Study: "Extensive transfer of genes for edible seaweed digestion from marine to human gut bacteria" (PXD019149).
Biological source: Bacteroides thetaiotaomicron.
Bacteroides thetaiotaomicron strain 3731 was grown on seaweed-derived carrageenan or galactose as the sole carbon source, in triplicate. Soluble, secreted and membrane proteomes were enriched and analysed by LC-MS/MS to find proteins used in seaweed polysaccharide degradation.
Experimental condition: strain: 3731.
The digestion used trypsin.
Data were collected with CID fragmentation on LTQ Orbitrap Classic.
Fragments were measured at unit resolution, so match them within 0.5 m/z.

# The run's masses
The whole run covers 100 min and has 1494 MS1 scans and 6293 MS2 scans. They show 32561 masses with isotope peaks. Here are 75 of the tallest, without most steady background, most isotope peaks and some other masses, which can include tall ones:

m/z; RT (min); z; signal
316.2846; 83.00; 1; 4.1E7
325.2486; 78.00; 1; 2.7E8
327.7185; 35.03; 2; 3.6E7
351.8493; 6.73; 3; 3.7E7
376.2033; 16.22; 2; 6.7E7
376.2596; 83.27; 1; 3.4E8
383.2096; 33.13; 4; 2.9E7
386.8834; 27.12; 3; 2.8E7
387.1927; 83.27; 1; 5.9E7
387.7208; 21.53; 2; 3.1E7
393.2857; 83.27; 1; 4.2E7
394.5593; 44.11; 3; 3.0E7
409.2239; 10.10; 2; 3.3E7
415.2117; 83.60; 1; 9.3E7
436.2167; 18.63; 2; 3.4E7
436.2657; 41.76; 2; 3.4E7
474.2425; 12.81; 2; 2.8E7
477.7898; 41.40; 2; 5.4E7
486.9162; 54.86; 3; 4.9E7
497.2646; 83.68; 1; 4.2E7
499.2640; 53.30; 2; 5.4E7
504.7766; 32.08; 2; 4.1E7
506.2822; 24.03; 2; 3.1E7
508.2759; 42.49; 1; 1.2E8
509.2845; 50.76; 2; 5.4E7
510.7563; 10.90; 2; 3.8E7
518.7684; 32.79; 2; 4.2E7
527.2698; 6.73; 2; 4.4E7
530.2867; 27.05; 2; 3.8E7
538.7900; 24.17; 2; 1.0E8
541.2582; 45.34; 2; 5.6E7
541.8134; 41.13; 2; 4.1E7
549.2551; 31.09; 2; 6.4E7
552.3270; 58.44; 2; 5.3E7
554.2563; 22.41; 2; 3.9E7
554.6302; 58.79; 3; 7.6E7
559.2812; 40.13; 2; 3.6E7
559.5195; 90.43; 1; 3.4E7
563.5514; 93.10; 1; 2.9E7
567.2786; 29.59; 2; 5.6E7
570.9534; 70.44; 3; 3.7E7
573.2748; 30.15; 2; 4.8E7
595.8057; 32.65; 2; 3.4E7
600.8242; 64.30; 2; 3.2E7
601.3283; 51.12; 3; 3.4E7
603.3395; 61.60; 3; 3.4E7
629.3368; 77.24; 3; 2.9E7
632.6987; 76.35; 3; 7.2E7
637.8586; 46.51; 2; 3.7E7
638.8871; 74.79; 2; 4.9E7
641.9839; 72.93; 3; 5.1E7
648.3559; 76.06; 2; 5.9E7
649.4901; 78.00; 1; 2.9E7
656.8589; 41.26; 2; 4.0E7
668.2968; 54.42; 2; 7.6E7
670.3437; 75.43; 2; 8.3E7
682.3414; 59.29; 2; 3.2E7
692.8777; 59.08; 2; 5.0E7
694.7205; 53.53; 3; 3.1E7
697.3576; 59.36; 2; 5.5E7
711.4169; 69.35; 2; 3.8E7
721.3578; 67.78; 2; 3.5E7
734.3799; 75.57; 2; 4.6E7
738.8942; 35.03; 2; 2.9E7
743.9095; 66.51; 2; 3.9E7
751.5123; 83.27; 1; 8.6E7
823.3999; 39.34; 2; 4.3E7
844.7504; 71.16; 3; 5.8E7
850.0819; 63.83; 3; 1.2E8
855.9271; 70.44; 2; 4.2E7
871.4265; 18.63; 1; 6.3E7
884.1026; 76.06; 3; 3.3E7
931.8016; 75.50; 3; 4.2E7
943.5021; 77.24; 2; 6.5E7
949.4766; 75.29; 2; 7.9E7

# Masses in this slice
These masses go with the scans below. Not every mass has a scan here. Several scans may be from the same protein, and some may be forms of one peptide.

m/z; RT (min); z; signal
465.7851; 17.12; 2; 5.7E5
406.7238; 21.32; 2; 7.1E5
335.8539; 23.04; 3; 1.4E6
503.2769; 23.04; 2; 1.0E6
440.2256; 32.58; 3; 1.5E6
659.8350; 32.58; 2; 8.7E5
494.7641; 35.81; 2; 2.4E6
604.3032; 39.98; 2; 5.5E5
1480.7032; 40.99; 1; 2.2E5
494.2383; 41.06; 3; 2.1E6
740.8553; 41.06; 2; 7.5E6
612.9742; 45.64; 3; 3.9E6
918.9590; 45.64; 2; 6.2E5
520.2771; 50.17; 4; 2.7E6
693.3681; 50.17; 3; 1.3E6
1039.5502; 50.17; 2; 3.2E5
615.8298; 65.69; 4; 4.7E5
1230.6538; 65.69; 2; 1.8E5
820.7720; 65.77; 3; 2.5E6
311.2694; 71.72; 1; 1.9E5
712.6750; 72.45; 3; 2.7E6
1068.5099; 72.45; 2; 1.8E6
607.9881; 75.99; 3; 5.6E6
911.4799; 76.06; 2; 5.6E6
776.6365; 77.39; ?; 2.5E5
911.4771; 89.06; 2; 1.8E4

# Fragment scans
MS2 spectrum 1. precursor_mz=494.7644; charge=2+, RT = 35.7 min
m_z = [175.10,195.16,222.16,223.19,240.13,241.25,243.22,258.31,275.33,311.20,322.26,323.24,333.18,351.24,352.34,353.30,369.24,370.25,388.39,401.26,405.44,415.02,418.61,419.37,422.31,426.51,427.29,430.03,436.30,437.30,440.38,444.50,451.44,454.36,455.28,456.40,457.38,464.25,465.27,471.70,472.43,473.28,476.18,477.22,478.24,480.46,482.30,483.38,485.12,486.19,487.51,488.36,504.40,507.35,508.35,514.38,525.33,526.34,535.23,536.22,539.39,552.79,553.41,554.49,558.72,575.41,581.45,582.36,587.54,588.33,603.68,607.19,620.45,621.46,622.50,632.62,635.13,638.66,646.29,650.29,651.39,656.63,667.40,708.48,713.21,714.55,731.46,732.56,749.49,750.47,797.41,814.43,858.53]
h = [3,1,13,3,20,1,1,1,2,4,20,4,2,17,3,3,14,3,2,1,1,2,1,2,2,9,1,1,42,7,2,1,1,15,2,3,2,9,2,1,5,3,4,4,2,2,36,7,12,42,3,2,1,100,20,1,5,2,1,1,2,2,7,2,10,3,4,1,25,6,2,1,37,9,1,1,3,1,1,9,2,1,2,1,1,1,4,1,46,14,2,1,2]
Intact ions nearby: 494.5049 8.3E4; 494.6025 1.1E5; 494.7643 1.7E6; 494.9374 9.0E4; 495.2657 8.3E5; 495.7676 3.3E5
Labelled peaks: 175.10 = y1+; 322.26 = y2+; 436.30 = y3+; 507.35 = y4+; 620.45 = y5+; 749.49 = y6+; 240.13 = b2+; 369.24 = b3+; 482.30 = b4+; 553.41 = b5+; 667.40 = b6+; 419.37 = y3-NH3+; 731.46 = y6-H2O+; 222.16 = b2-H2O+; 351.24 = b3-H2O+; 464.25 = b4-H2O+; 650.29 = b6-NH3+; 797.41 = b7-NH3+; 454.36 = a4+; 525.33 = a5+; 486.19 = p-H2O++; 370.25 = b3+ M+1; 437.30 = y3+ M+1; 483.38 = b4+ M+1; 508.35 = y4+ M+1; 554.49 = b5+ M+1; 621.46 = y5+ M+1; 651.39 = b6-NH3+ M+1; 732.56 = y6-H2O+ M+1; 750.47 = y6+ M+1
Sequence: (pyro)-QKEIANFR
Confidence: 99%
Next best: n/a

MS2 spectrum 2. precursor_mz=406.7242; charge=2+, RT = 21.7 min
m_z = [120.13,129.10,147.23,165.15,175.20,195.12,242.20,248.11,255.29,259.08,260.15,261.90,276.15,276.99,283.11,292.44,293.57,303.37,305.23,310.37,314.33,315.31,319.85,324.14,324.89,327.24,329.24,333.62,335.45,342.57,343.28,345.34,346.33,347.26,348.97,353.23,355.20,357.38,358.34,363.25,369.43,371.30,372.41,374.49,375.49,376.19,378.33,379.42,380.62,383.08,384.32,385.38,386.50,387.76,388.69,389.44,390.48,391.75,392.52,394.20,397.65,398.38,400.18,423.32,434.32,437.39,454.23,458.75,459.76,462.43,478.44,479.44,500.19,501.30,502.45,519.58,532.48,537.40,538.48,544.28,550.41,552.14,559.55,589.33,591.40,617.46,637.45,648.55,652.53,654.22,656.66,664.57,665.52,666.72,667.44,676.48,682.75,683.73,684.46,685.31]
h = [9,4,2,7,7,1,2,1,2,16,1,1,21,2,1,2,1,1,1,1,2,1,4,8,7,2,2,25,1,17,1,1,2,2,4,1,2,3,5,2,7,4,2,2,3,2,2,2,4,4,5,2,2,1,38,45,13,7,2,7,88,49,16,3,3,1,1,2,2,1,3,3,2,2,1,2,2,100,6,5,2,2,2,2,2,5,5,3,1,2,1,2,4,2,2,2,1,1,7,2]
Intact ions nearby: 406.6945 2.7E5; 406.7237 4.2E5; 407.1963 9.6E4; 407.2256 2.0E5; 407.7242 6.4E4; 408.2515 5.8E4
Labelled peaks: 537.40 = y4+; 684.46 = y5+; 342.57 = y5++; 276.15 = b3+; 423.32 = b4+; 259.08 = b3-NH3+; 333.62 = b6++ or y5-H2O++; 397.65 = p-H2O++; 120.13 = Imm-F; 538.48 = y4+ M+1; 685.31 = y5+ M+1
Sequence: GAFFSRK
Confidence: 98%
Next best: n/a

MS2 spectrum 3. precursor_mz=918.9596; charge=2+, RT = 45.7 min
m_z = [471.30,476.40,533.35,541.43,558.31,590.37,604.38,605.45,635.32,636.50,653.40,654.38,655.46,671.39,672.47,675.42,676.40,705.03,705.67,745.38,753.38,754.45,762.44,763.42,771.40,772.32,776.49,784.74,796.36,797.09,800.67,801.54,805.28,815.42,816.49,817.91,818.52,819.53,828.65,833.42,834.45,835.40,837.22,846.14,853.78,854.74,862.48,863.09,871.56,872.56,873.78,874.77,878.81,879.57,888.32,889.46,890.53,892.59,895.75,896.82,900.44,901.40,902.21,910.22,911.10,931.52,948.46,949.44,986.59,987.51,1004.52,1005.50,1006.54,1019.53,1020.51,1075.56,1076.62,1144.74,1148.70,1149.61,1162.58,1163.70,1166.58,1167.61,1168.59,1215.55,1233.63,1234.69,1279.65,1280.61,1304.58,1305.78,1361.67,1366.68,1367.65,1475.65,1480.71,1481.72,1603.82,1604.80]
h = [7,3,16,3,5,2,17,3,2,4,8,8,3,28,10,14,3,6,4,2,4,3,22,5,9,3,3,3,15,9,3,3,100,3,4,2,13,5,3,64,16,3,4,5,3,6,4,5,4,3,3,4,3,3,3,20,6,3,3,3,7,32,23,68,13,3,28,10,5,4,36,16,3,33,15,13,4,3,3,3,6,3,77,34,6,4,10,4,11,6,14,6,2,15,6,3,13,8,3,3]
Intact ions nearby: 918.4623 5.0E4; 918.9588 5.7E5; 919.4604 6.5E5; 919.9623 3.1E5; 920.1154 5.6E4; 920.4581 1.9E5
Labelled peaks: 476.40 = y4+; 533.35 = y5+; 604.38 = y6+; 675.42 = y7+; 762.44 = y8+; 833.42 = y9+; 948.46 = y10+; 1019.53 = y11+; 1166.58 = y12+; 1279.65 = y13+; 1366.68 = y14+; 1480.71 = y15+; 805.28 = y16++; 862.48 = y17++; 471.30 = b4+; 558.31 = b5+; 671.39 = b6+; 818.52 = b7+; 889.46 = b8+; 1004.52 = b9+; 1075.56 = b10+; 1162.58 = b11+; 1233.63 = b12+; 1304.58 = b13+; 1361.67 = b14+; 1475.65 = b15+; 1603.82 = b16+; 745.38 = y8-NH3+; 815.42 = y9-H2O+; 816.49 = y9-NH3+; 931.52 = y10-NH3+; 1149.61 = y12-NH3+; 653.40 = b6-H2O+; 801.54 = b7-NH3+; 871.56 = b8-H2O+; 986.59 = b9-H2O+; 1215.55 = b12-H2O+; 910.22 = p-H2O++; 605.45 = y6+ M+1; 672.47 = b6+ M+1; 676.40 = y7+ M+1; 763.42 = y8+ M+1; 819.53 = b7+ M+1; 834.45 = y9+ M+1; 890.53 = b8+ M+1; 949.44 = y10+ M+1; 1005.50 = b9+ M+1; 1020.51 = y11+ M+1; 1076.62 = b10+ M+1; 1163.70 = b11+ M+1; 1167.61 = y12+ M+1; 1234.69 = b12+ M+1; 1280.61 = y13+ M+1; 1305.78 = b13+ M+1; 1367.65 = y14+ M+1; 1481.72 = y15+ M+1; 1604.80 = b16+ M+1
Sequence: IDKNSIFADASAAGNQSK
Confidence: 99%
Next best: n/a

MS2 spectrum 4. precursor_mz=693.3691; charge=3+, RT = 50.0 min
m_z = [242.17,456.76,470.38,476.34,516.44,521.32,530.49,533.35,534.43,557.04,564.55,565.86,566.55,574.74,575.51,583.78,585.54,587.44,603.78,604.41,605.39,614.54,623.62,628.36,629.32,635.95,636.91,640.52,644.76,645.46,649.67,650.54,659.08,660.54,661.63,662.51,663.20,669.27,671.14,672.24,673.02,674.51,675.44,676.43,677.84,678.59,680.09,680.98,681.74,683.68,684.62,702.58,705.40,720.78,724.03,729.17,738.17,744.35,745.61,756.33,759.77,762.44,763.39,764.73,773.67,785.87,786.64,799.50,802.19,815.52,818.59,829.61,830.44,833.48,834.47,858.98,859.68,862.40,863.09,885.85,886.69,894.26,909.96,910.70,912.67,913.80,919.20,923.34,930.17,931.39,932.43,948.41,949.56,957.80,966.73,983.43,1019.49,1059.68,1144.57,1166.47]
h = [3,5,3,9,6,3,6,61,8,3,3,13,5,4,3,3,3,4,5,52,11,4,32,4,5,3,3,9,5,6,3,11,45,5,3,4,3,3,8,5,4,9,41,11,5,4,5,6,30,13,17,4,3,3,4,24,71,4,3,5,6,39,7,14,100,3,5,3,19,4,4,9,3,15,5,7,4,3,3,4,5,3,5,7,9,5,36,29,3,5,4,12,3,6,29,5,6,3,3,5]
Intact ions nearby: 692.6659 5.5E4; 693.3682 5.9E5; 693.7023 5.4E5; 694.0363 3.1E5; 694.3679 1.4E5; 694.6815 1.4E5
Against scan 3, the neutral mass is about 241.18 Da heavier. Recurring here: scan 3's y4+, y5+, y6+, y7+, y8+, y9+, y10+ and y11+. Shifted by that mass: that scan's b5+ to 799.50 (b7+ here), b6+ to 912.67 (b8+ here), b7+ to 1059.68 (b9+ here).
Labelled peaks: 476.34 = y4+; 533.35 = y5+; 604.41 = y6+; 675.44 = y7+; 762.44 = y8+; 833.48 = y9+; 948.41 = y10+; 1019.49 = y11+; 640.52 = y13++; 683.68 = y14++; 919.20 = y18++; 242.17 = b2+; 470.38 = b4+; 799.50 = b7+; 912.67 = b8+; 1059.68 = b9+; 565.86 = b10++; 623.62 = b11++; 659.08 = b12++; 738.17 = b14++; 773.67 = b15++; 802.19 = b16++; 858.98 = b17++; 923.34 = b18++; 966.73 = b19++; 729.17 = b14-H2O++; 764.73 = b15-H2O++; 534.43 = y5+ M+1; 605.39 = y6+ M+1; 676.43 = y7+ M+1; 763.39 = y8+ M+1; 834.47 = y9+ M+1; 913.80 = b8+ M+1; 949.56 = y10+ M+1
Sequence: IKIDKNSIFADASAAGNQSK
Confidence: 99%
Next best: n/a

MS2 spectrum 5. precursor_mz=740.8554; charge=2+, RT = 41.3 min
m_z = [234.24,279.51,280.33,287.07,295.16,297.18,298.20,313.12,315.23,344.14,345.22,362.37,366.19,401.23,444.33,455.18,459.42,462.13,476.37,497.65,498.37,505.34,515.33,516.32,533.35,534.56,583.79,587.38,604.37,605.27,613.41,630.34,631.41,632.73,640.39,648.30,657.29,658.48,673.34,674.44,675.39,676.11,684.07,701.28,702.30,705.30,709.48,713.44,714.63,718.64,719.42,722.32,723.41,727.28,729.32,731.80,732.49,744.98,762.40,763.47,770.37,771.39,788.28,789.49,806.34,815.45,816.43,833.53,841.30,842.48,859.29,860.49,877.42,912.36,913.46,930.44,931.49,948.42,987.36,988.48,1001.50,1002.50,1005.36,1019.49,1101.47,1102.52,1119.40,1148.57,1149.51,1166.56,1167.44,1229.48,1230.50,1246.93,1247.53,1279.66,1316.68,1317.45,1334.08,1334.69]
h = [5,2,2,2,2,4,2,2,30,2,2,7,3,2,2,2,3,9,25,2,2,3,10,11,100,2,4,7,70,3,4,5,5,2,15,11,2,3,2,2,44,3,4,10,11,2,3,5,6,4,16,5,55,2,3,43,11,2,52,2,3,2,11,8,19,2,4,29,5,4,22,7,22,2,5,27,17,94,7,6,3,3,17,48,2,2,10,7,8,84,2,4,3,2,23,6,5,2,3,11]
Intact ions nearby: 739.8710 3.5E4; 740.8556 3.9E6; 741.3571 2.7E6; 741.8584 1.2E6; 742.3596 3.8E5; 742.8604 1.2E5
Compared with scan 3, this peptide measures about 356.21 Da lighter. The peaks in common include that scan's y6+, y7+, y8+, y9+, y10+, y11+, y12+ and y13+. Shifted by that mass: that scan's b6+ to 315.23 (b3+ here), b7+ to 462.13 (b4+ here), b9+ to 648.30 (b6+ here), b10+ to 719.42 (b7+ here), b11+ to 806.34 (b8+ here).
Labelled peaks: 234.24 = y2+; 362.37 = y3+; 476.37 = y4+; 604.37 = y6+; 675.39 = y7+; 762.40 = y8+; 833.53 = y9+; 948.42 = y10+; 1019.49 = y11+; 1166.56 = y12+; 583.79 = y12++; 1279.66 = y13+; 640.39 = y13++; 684.07 = y14++; 315.23 = b3+; 462.13 = b4+; 648.30 = b6+; 719.42 = b7+; 806.34 = b8+; 877.42 = b9+; 1005.36 = b11+; 1119.40 = b12+; 1247.53 = b13+; 1334.69 = b14+; 344.14 = y3-H2O+; 345.22 = y3-NH3+; 587.38 = y6-NH3+; 657.29 = y7-H2O+; 815.45 = y9-H2O+; 816.43 = y9-NH3+; 1001.50 = y11-H2O+; 1002.50 = y11-NH3+; 1148.57 = y12-H2O+; 1149.51 = y12-NH3+; 297.18 = b3-H2O+; 630.34 = b6-H2O+; 701.28 = b7-H2O+; 702.30 = b7-NH3+; 1102.52 = b12-NH3+; 1316.68 = b14-H2O+; 505.34 = a5+; 515.33 = b5-H2O+ or y5-H2O+; 516.32 = b5-NH3+ or y5-NH3+; 533.35 = b5+ or y5+; 930.44 = b10-H2O+ or y10-H2O+; 731.80 = p-H2O++; 605.27 = y6+ M+1; 763.47 = y8+ M+1; 1167.44 = y12+ M+1
Sequence: NSIFADASAAGNQSK
Confidence: 99%
Next best: n/a

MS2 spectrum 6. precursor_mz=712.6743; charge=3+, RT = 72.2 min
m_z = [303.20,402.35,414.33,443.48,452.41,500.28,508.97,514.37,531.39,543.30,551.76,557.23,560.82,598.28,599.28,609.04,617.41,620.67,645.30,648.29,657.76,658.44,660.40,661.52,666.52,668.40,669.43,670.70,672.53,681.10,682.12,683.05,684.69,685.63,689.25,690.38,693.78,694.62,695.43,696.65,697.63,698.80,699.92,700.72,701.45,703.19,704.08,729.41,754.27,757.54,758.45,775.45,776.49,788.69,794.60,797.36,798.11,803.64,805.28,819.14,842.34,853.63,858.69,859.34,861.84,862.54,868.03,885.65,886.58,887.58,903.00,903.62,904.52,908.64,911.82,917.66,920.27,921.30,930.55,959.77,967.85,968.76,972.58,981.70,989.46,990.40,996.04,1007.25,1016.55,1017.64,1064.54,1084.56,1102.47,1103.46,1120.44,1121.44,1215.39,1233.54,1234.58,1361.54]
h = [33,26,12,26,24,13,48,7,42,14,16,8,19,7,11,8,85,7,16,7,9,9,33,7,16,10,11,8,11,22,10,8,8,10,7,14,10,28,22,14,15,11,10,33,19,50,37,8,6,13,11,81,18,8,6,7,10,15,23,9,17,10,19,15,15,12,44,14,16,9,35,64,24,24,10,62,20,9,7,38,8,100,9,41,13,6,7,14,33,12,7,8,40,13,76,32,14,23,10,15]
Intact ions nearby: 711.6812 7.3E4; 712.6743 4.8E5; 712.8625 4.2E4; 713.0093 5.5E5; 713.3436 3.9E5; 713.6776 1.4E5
Labelled peaks: 303.20 = y2+; 402.35 = y3+; 531.39 = y4+; 660.40 = y5+; 775.45 = y6+; 903.62 = y7+; 452.41 = y7++; 1016.55 = y8+; 508.97 = y8++; 609.04 = y10++; 666.52 = y11++; 797.36 = y13++; 911.82 = y15++; 968.76 = y16++; 414.33 = b4+; 543.30 = b5+; 658.44 = b6+; 1120.44 = b10+; 560.82 = b10++; 617.41 = b11++; 803.64 = b14++; 868.03 = b15++; 917.66 = b16++; 981.70 = b17++; 514.37 = y4-NH3+; 989.46 = b9-H2O+; 672.53 = b12-H2O++; 794.60 = b14-H2O++; 908.64 = b16-H2O++; 972.58 = b17-H2O++; 661.52 = y5+ M+1; 776.49 = y6+ M+1; 904.52 = y7+ M+1; 990.40 = b9-H2O+ M+1; 1017.64 = y8+ M+1; 1121.44 = b10+ M+1
Sequence: TVNVEDFDSIIQDEEVQR
Confidence: 99%
Next best: n/a

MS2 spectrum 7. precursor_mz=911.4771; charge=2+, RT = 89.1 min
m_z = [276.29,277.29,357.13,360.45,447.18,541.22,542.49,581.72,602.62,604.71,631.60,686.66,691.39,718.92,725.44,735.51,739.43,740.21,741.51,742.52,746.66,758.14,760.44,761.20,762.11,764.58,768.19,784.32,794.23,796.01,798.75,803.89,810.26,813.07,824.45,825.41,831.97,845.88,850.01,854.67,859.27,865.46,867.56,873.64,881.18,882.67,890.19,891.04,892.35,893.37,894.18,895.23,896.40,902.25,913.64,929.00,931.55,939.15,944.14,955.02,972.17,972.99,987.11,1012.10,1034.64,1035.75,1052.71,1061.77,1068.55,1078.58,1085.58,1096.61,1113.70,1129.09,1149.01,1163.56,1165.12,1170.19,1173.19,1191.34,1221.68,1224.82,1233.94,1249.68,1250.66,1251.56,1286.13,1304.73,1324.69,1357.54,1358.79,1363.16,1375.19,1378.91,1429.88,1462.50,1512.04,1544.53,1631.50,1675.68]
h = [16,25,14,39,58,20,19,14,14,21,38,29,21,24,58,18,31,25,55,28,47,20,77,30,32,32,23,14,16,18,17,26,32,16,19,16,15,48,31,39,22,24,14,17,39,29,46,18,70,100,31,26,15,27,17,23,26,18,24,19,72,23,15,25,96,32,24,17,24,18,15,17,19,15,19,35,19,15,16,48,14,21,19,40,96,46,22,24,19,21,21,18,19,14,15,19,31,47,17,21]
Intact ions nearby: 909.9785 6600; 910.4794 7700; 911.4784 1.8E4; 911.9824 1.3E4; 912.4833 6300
Labelled peaks: 360.45 = y3+; 447.18 = y4+; 631.60 = y6+; 760.44 = y7+; 873.64 = y8+; 1085.58 = y10+; 1191.34 = b10+; 1304.73 = b11+; 1675.68 = b15+; 931.55 = b8-H2O+; 1357.54 = b12-H2O+
Sequence: EITDDYIVLEIASNVK
Confidence: 99%
Next best: n/a

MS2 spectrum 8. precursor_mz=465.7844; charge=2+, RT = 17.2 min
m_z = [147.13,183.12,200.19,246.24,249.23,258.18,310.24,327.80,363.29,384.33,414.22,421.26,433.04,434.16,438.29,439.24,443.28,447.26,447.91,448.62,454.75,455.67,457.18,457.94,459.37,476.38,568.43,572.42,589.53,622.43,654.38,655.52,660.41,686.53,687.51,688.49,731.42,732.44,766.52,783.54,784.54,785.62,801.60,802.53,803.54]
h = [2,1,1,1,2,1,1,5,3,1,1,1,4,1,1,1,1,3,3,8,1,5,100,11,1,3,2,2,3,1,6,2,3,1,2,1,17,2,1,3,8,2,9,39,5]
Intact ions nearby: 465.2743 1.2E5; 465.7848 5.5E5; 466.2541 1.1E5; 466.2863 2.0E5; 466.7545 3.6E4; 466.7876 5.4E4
Labelled peaks: 363.29 = y3+; 476.38 = y4+; 589.53 = y5+; 660.41 = y6+; 731.42 = y7+; 802.53 = y8+; 568.43 = b6+; 457.18 = p-H2O++; 732.44 = y7+ M+1; 803.54 = y8+ M+1
Sequence: KAAAILSEK
Confidence: 99%
Next best: n/a

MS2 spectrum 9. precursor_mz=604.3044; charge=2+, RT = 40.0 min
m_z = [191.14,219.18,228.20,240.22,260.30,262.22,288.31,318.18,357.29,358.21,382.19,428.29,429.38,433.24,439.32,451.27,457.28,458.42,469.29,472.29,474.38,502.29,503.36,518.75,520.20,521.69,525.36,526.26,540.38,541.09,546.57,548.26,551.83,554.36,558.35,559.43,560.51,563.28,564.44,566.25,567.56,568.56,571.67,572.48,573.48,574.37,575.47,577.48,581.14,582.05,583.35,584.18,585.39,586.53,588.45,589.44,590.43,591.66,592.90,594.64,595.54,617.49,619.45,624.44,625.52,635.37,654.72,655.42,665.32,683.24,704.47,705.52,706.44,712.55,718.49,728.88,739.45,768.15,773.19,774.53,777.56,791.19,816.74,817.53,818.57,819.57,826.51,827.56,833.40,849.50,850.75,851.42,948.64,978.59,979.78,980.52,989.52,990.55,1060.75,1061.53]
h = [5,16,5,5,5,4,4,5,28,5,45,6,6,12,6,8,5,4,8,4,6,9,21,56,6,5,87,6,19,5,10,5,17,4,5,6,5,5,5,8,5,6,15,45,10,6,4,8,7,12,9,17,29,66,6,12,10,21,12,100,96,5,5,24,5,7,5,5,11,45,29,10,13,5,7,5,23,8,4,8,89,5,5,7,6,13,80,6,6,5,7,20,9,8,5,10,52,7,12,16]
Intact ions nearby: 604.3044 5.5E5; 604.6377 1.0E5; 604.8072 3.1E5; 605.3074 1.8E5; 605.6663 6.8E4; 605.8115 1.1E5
Labelled peaks: 260.30 = y2+; 357.29 = y3+; 428.29 = y4+; 525.36 = y5+; 624.44 = y6+; 739.45 = y7+; 826.51 = y8+; 989.52 = y9+; 219.18 = b2+; 382.19 = b3+; 469.29 = b4+; 584.18 = b5+; 683.24 = b6+; 851.42 = b8+; 1061.53 = b10+; 451.27 = b4-H2O+; 566.25 = b5-H2O+; 665.32 = b6-H2O+; 833.40 = b8-H2O+; 191.14 = a2+; 358.21 = y3+ M+1; 526.26 = y5+ M+1; 625.52 = y6+ M+1; 827.56 = y8+ M+1; 990.55 = y9+ M+1
Sequence: M(ox)AYSDVPAPLK
Confidence: 99%
Next best: n/a

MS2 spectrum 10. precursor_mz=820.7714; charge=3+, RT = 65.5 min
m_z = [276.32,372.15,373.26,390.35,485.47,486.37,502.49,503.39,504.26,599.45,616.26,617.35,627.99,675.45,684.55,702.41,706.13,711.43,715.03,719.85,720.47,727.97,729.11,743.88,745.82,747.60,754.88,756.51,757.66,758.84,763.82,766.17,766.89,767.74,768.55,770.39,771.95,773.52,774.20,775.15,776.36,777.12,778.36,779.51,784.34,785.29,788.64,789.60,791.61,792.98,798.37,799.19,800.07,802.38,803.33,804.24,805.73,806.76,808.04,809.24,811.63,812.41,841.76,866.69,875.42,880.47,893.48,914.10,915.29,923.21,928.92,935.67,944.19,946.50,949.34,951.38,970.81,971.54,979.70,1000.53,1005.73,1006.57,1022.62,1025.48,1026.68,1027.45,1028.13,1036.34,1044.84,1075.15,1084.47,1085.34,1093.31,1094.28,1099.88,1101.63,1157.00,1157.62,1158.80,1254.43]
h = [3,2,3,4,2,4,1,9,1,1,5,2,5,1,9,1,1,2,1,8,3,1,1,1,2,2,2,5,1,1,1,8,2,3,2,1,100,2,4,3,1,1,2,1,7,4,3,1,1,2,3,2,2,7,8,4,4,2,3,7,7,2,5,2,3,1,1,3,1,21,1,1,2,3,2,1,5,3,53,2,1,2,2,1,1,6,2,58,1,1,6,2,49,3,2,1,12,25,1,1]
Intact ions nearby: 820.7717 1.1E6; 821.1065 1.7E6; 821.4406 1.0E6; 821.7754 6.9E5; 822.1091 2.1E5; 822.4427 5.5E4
Labelled peaks: 503.39 = y4+; 616.26 = y5+; 627.99 = b12++; 684.55 = b13++; 719.85 = b14++; 784.34 = b15++; 923.21 = b17++; 979.70 = b18++; 1036.34 = b19++; 1157.62 = b21++; 771.95 = b21+++; 875.42 = y7-H2O+; 1093.31 = y9+ or b20++; 504.26 = y4+ M+1; 617.35 = y5+ M+1
Sequence: LLNADKQEITGALAENYILNKE
Confidence: 99%
Next best: n/a

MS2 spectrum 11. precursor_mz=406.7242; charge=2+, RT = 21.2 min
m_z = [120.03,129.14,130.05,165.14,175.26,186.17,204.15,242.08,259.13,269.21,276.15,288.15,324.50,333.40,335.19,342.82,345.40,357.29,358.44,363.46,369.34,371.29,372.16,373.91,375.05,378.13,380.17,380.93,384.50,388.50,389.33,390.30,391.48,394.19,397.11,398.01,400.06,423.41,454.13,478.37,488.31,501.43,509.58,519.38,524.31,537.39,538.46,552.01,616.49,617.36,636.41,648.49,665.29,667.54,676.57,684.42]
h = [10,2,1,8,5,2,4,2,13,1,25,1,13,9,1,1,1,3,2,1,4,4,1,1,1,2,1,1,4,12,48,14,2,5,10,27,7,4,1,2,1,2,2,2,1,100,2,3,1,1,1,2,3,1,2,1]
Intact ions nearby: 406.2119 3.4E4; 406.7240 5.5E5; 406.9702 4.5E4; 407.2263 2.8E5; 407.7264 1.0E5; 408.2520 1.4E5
The same precursor as scan 2 and at about the same time. Shared peaks include scan 2's b3+, b4+ and y4+.
Labelled peaks: 537.39 = y4+; 276.15 = b3+; 423.41 = b4+; 259.13 = b3-NH3+; 398.01 = p-H2O++; 120.03 = Imm-F; 538.46 = y4+ M+1
Sequence: GAFFSRK
Confidence: 95%
Next best: n/a

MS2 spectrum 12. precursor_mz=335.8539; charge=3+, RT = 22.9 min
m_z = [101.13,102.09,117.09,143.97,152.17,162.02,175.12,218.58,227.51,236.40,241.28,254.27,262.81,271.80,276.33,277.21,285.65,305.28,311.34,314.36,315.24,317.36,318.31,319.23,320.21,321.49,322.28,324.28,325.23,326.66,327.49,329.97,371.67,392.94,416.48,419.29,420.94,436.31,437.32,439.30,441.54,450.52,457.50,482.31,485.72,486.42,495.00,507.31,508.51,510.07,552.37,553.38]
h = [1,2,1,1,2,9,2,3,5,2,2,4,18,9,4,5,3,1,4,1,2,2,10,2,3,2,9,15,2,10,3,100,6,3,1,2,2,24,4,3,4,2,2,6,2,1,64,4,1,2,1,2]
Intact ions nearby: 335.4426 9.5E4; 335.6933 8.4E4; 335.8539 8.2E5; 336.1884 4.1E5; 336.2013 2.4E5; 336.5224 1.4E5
Relative to scan 1, the neutral mass is about 17.03 Da heavier. Recurring here: scan 1's y1+, y2+, y3+ and y4+.
Labelled peaks: 175.12 = y1+; 322.28 = y2+; 162.02 = y2++; 436.31 = y3+; 507.31 = y4+; 254.27 = y4++; 439.30 = y7++; 329.97 = p-H2O+++; 437.32 = y3+ M+1
Sequence: QKEIANFR
Confidence: 99%
Next best: n/a

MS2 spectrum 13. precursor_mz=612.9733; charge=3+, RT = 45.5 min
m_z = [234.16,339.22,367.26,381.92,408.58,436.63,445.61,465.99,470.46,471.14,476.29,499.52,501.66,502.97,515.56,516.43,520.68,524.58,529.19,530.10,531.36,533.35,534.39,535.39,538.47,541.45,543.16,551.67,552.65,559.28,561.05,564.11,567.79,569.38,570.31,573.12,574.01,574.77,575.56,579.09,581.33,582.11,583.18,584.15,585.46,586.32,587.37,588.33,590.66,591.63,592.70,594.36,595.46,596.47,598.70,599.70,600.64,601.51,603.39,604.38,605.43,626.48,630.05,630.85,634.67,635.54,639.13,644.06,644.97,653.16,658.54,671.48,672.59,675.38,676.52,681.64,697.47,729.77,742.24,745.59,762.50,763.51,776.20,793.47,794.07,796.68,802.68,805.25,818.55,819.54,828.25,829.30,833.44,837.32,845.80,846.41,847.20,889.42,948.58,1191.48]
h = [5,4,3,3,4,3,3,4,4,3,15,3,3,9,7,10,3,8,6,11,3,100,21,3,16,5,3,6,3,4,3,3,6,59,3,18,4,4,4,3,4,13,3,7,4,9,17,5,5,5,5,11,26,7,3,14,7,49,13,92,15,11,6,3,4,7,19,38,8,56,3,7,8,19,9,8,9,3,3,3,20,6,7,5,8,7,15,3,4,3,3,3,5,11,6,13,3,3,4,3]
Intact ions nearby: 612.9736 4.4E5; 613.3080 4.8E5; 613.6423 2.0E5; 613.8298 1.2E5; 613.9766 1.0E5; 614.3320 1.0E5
Same neutral mass as scan 3, in a different charge state and at about the same time. The peaks in common include scan 3's b7+, y4+, y5+, y6+, y7+, y8+, y9+ and y10+.
Labelled peaks: 234.16 = y2+; 476.29 = y4+; 533.35 = y5+; 604.38 = y6+; 675.38 = y7+; 762.50 = y8+; 833.44 = y9+; 948.58 = y10+; 671.48 = b6+; 818.55 = b7+; 502.97 = b9++; 538.47 = b10++; 582.11 = b11++; 653.16 = b13++; 681.64 = b14++; 802.68 = b16++; 586.32 = y6-H2O+; 587.37 = y6-NH3+; 644.06 = b13-H2O++; 672.59 = b14-H2O++; 534.39 = y5+ M+1; 588.33 = y6-NH3+ M+1; 605.43 = y6+ M+1; 676.52 = y7+ M+1; 763.51 = y8+ M+1; 819.54 = b7+ M+1
Sequence: IDKNSIFADASAAGNQSK
Confidence: 99%
Next best: n/a

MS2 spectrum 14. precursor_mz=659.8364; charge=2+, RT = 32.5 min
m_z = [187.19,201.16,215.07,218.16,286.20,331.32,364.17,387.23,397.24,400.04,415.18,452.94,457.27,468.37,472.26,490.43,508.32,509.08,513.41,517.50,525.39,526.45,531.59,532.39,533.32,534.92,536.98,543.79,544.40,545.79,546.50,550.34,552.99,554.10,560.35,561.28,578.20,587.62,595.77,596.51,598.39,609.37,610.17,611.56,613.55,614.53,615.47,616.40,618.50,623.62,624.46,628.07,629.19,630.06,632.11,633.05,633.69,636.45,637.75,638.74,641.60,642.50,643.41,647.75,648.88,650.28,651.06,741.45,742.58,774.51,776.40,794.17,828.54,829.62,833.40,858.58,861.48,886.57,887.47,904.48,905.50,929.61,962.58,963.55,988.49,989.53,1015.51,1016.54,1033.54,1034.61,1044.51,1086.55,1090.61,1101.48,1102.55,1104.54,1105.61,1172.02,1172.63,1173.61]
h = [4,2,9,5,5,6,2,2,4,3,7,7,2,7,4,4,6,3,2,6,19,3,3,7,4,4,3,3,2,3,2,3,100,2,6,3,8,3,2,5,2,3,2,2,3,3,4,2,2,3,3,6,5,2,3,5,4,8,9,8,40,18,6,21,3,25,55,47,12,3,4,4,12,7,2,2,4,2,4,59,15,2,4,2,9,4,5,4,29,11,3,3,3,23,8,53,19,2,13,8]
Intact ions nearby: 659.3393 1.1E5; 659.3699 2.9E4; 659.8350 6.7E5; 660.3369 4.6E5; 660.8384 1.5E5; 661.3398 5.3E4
Labelled peaks: 218.16 = y2+; 331.32 = y3+; 468.37 = y4+; 525.39 = y5+; 741.45 = y7+; 904.48 = y8+; 1033.54 = y9+; 1104.54 = y10+; 552.99 = y10++; 215.07 = b2+; 286.20 = b3+; 415.18 = b4+; 988.49 = b9+; 1101.48 = b10+; 1172.63 = b11+; 201.16 = y2-NH3+; 636.45 = y6-H2O+; 886.57 = y8-H2O+; 887.47 = y8-NH3+; 1015.51 = y9-H2O+; 1086.55 = y10-H2O+; 397.24 = b4-H2O+; 560.35 = b5-H2O+; 776.40 = b7-H2O+; 833.40 = b8-H2O+; 187.19 = a2+; 387.23 = a4+; 550.34 = a5+; 651.06 = p-H2O++; 526.45 = y5+ M+1; 561.28 = b5-H2O+ M+1; 742.58 = y7+ M+1; 905.50 = y8+ M+1; 989.53 = b9+ M+1; 1034.61 = y9+ M+1; 1102.55 = b10+ M+1; 1105.61 = y10+ M+1; 1173.61 = b11+ M+1
Sequence: TLAEYSEGHIAK
Confidence: 99%
Next best: n/a

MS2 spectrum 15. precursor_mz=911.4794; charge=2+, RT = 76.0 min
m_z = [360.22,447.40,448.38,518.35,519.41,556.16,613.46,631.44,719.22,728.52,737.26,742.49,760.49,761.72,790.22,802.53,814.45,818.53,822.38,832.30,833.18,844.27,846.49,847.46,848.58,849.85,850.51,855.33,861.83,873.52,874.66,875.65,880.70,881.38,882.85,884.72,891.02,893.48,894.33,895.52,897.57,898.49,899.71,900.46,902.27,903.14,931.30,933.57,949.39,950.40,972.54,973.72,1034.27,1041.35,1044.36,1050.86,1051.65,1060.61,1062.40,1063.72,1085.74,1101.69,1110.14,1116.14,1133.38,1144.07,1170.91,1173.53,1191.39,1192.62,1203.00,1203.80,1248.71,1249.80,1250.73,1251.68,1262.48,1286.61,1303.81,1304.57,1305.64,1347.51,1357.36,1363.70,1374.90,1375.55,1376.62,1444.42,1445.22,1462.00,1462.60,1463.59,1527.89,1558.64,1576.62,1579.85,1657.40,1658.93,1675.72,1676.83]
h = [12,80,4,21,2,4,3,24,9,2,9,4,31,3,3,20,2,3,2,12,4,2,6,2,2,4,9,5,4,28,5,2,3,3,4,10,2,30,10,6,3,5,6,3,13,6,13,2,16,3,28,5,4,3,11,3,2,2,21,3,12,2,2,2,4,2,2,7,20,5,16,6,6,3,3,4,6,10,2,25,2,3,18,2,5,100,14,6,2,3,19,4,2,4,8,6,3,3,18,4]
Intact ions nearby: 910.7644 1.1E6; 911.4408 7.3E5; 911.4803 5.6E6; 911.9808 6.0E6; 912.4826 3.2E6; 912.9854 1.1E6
The same precursor as scan 7, but 13 min earlier. The peaks in common include scan 7's b11+, b15+, y3+, y4+, y6+, y7+, y8+ and y10+.
Labelled peaks: 360.22 = y3+; 447.40 = y4+; 518.35 = y5+; 631.44 = y6+; 760.49 = y7+; 873.52 = y8+; 972.54 = y9+; 1085.74 = y10+; 1248.71 = y11+; 1363.70 = y12+; 1579.85 = y14+; 737.26 = b6+; 850.51 = b7+; 949.39 = b8+; 1062.40 = b9+; 1191.39 = b10+; 1304.57 = b11+; 1375.55 = b12+; 1462.60 = b13+; 1576.62 = b14+; 1675.72 = b15+; 556.16 = b5-H2O+; 719.22 = b6-H2O+; 832.30 = b7-H2O+; 931.30 = b8-H2O+; 1044.36 = b9-H2O+; 1173.53 = b10-H2O+; 1286.61 = b11-H2O+; 1558.64 = b14-H2O+; 1658.93 = b15-NH3+; 822.38 = a7+; 902.27 = p-H2O++; 448.38 = y4+ M+1; 519.41 = y5+ M+1; 833.18 = b7-H2O+ M+1; 874.66 = y8+ M+1; 950.40 = b8+ M+1; 973.72 = y9+ M+1; 1249.80 = y11+ M+1; 1305.64 = b11+ M+1; 1376.62 = b12+ M+1; 1463.59 = b13+ M+1; 1676.83 = b15+ M+1
Sequence: EITDDYIVLEIASNVK
Confidence: 99%
Next best: n/a

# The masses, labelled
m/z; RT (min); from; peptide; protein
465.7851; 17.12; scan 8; KAAAILSEK; Rhodanese-like domain-containing protein (A0A1H7W125)
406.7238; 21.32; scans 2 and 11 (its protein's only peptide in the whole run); GAFFSRK; Phage portal protein (A0A414HSK7) (rests on one peptide)
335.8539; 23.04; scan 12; QKEIANFR; yajC
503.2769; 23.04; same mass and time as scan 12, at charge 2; QKEIANFR; yajC
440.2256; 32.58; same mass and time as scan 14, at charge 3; TLAEYSEGHIAK; Rhodanese-like domain-containing protein (A0A1H7W125)
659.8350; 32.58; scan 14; TLAEYSEGHIAK; Rhodanese-like domain-containing protein (A0A1H7W125)
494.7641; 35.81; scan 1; (pyro)-QKEIANFR; yajC
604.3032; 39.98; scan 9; M(ox)AYSDVPAPLK; nqrE
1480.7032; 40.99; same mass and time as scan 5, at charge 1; NSIFADASAAGNQSK; yajC
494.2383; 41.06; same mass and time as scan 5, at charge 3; NSIFADASAAGNQSK; yajC
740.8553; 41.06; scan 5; NSIFADASAAGNQSK; yajC
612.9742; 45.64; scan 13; IDKNSIFADASAAGNQSK; yajC
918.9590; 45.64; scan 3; IDKNSIFADASAAGNQSK; yajC
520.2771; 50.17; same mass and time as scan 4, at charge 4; IKIDKNSIFADASAAGNQSK; yajC
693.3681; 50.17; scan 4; IKIDKNSIFADASAAGNQSK; yajC
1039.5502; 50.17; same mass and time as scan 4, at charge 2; IKIDKNSIFADASAAGNQSK; yajC
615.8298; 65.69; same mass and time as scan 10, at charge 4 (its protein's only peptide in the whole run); LLNADKQEITGALAENYILNKE; Copper resistance protein NlpE (A0A6I0SDJ7) (rests on one peptide)
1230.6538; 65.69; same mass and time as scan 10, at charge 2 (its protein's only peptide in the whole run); LLNADKQEITGALAENYILNKE; Copper resistance protein NlpE (A0A6I0SDJ7) (rests on one peptide)
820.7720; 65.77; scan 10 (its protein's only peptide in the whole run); LLNADKQEITGALAENYILNKE; Copper resistance protein NlpE (A0A6I0SDJ7) (rests on one peptide)
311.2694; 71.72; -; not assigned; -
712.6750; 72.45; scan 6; TVNVEDFDSIIQDEEVQR; Rhodanese-like domain-containing protein (A0A1H7W125)
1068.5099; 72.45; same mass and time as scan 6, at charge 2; TVNVEDFDSIIQDEEVQR; Rhodanese-like domain-containing protein (A0A1H7W125)
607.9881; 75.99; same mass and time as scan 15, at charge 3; EITDDYIVLEIASNVK; yajC
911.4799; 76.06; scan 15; EITDDYIVLEIASNVK; yajC
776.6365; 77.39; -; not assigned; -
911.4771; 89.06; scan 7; EITDDYIVLEIASNVK; yajC

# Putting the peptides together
- Scans 1, 3, 4, 5, 7, 12, 13 and 15: 5 peptides of Sec translocon accessory complex subunit YajC (yajC, A0A0P0FGI8). These scans cover residues 42-49 and 70-105 of its 105 residues.
- Scans 6, 8 and 14: 3 peptides of Rhodanese-like domain-containing protein (KHY35_11860, A0A1H7W125). These scans cover residues 29-46, 51-62 and 99-107 of its 130 residues.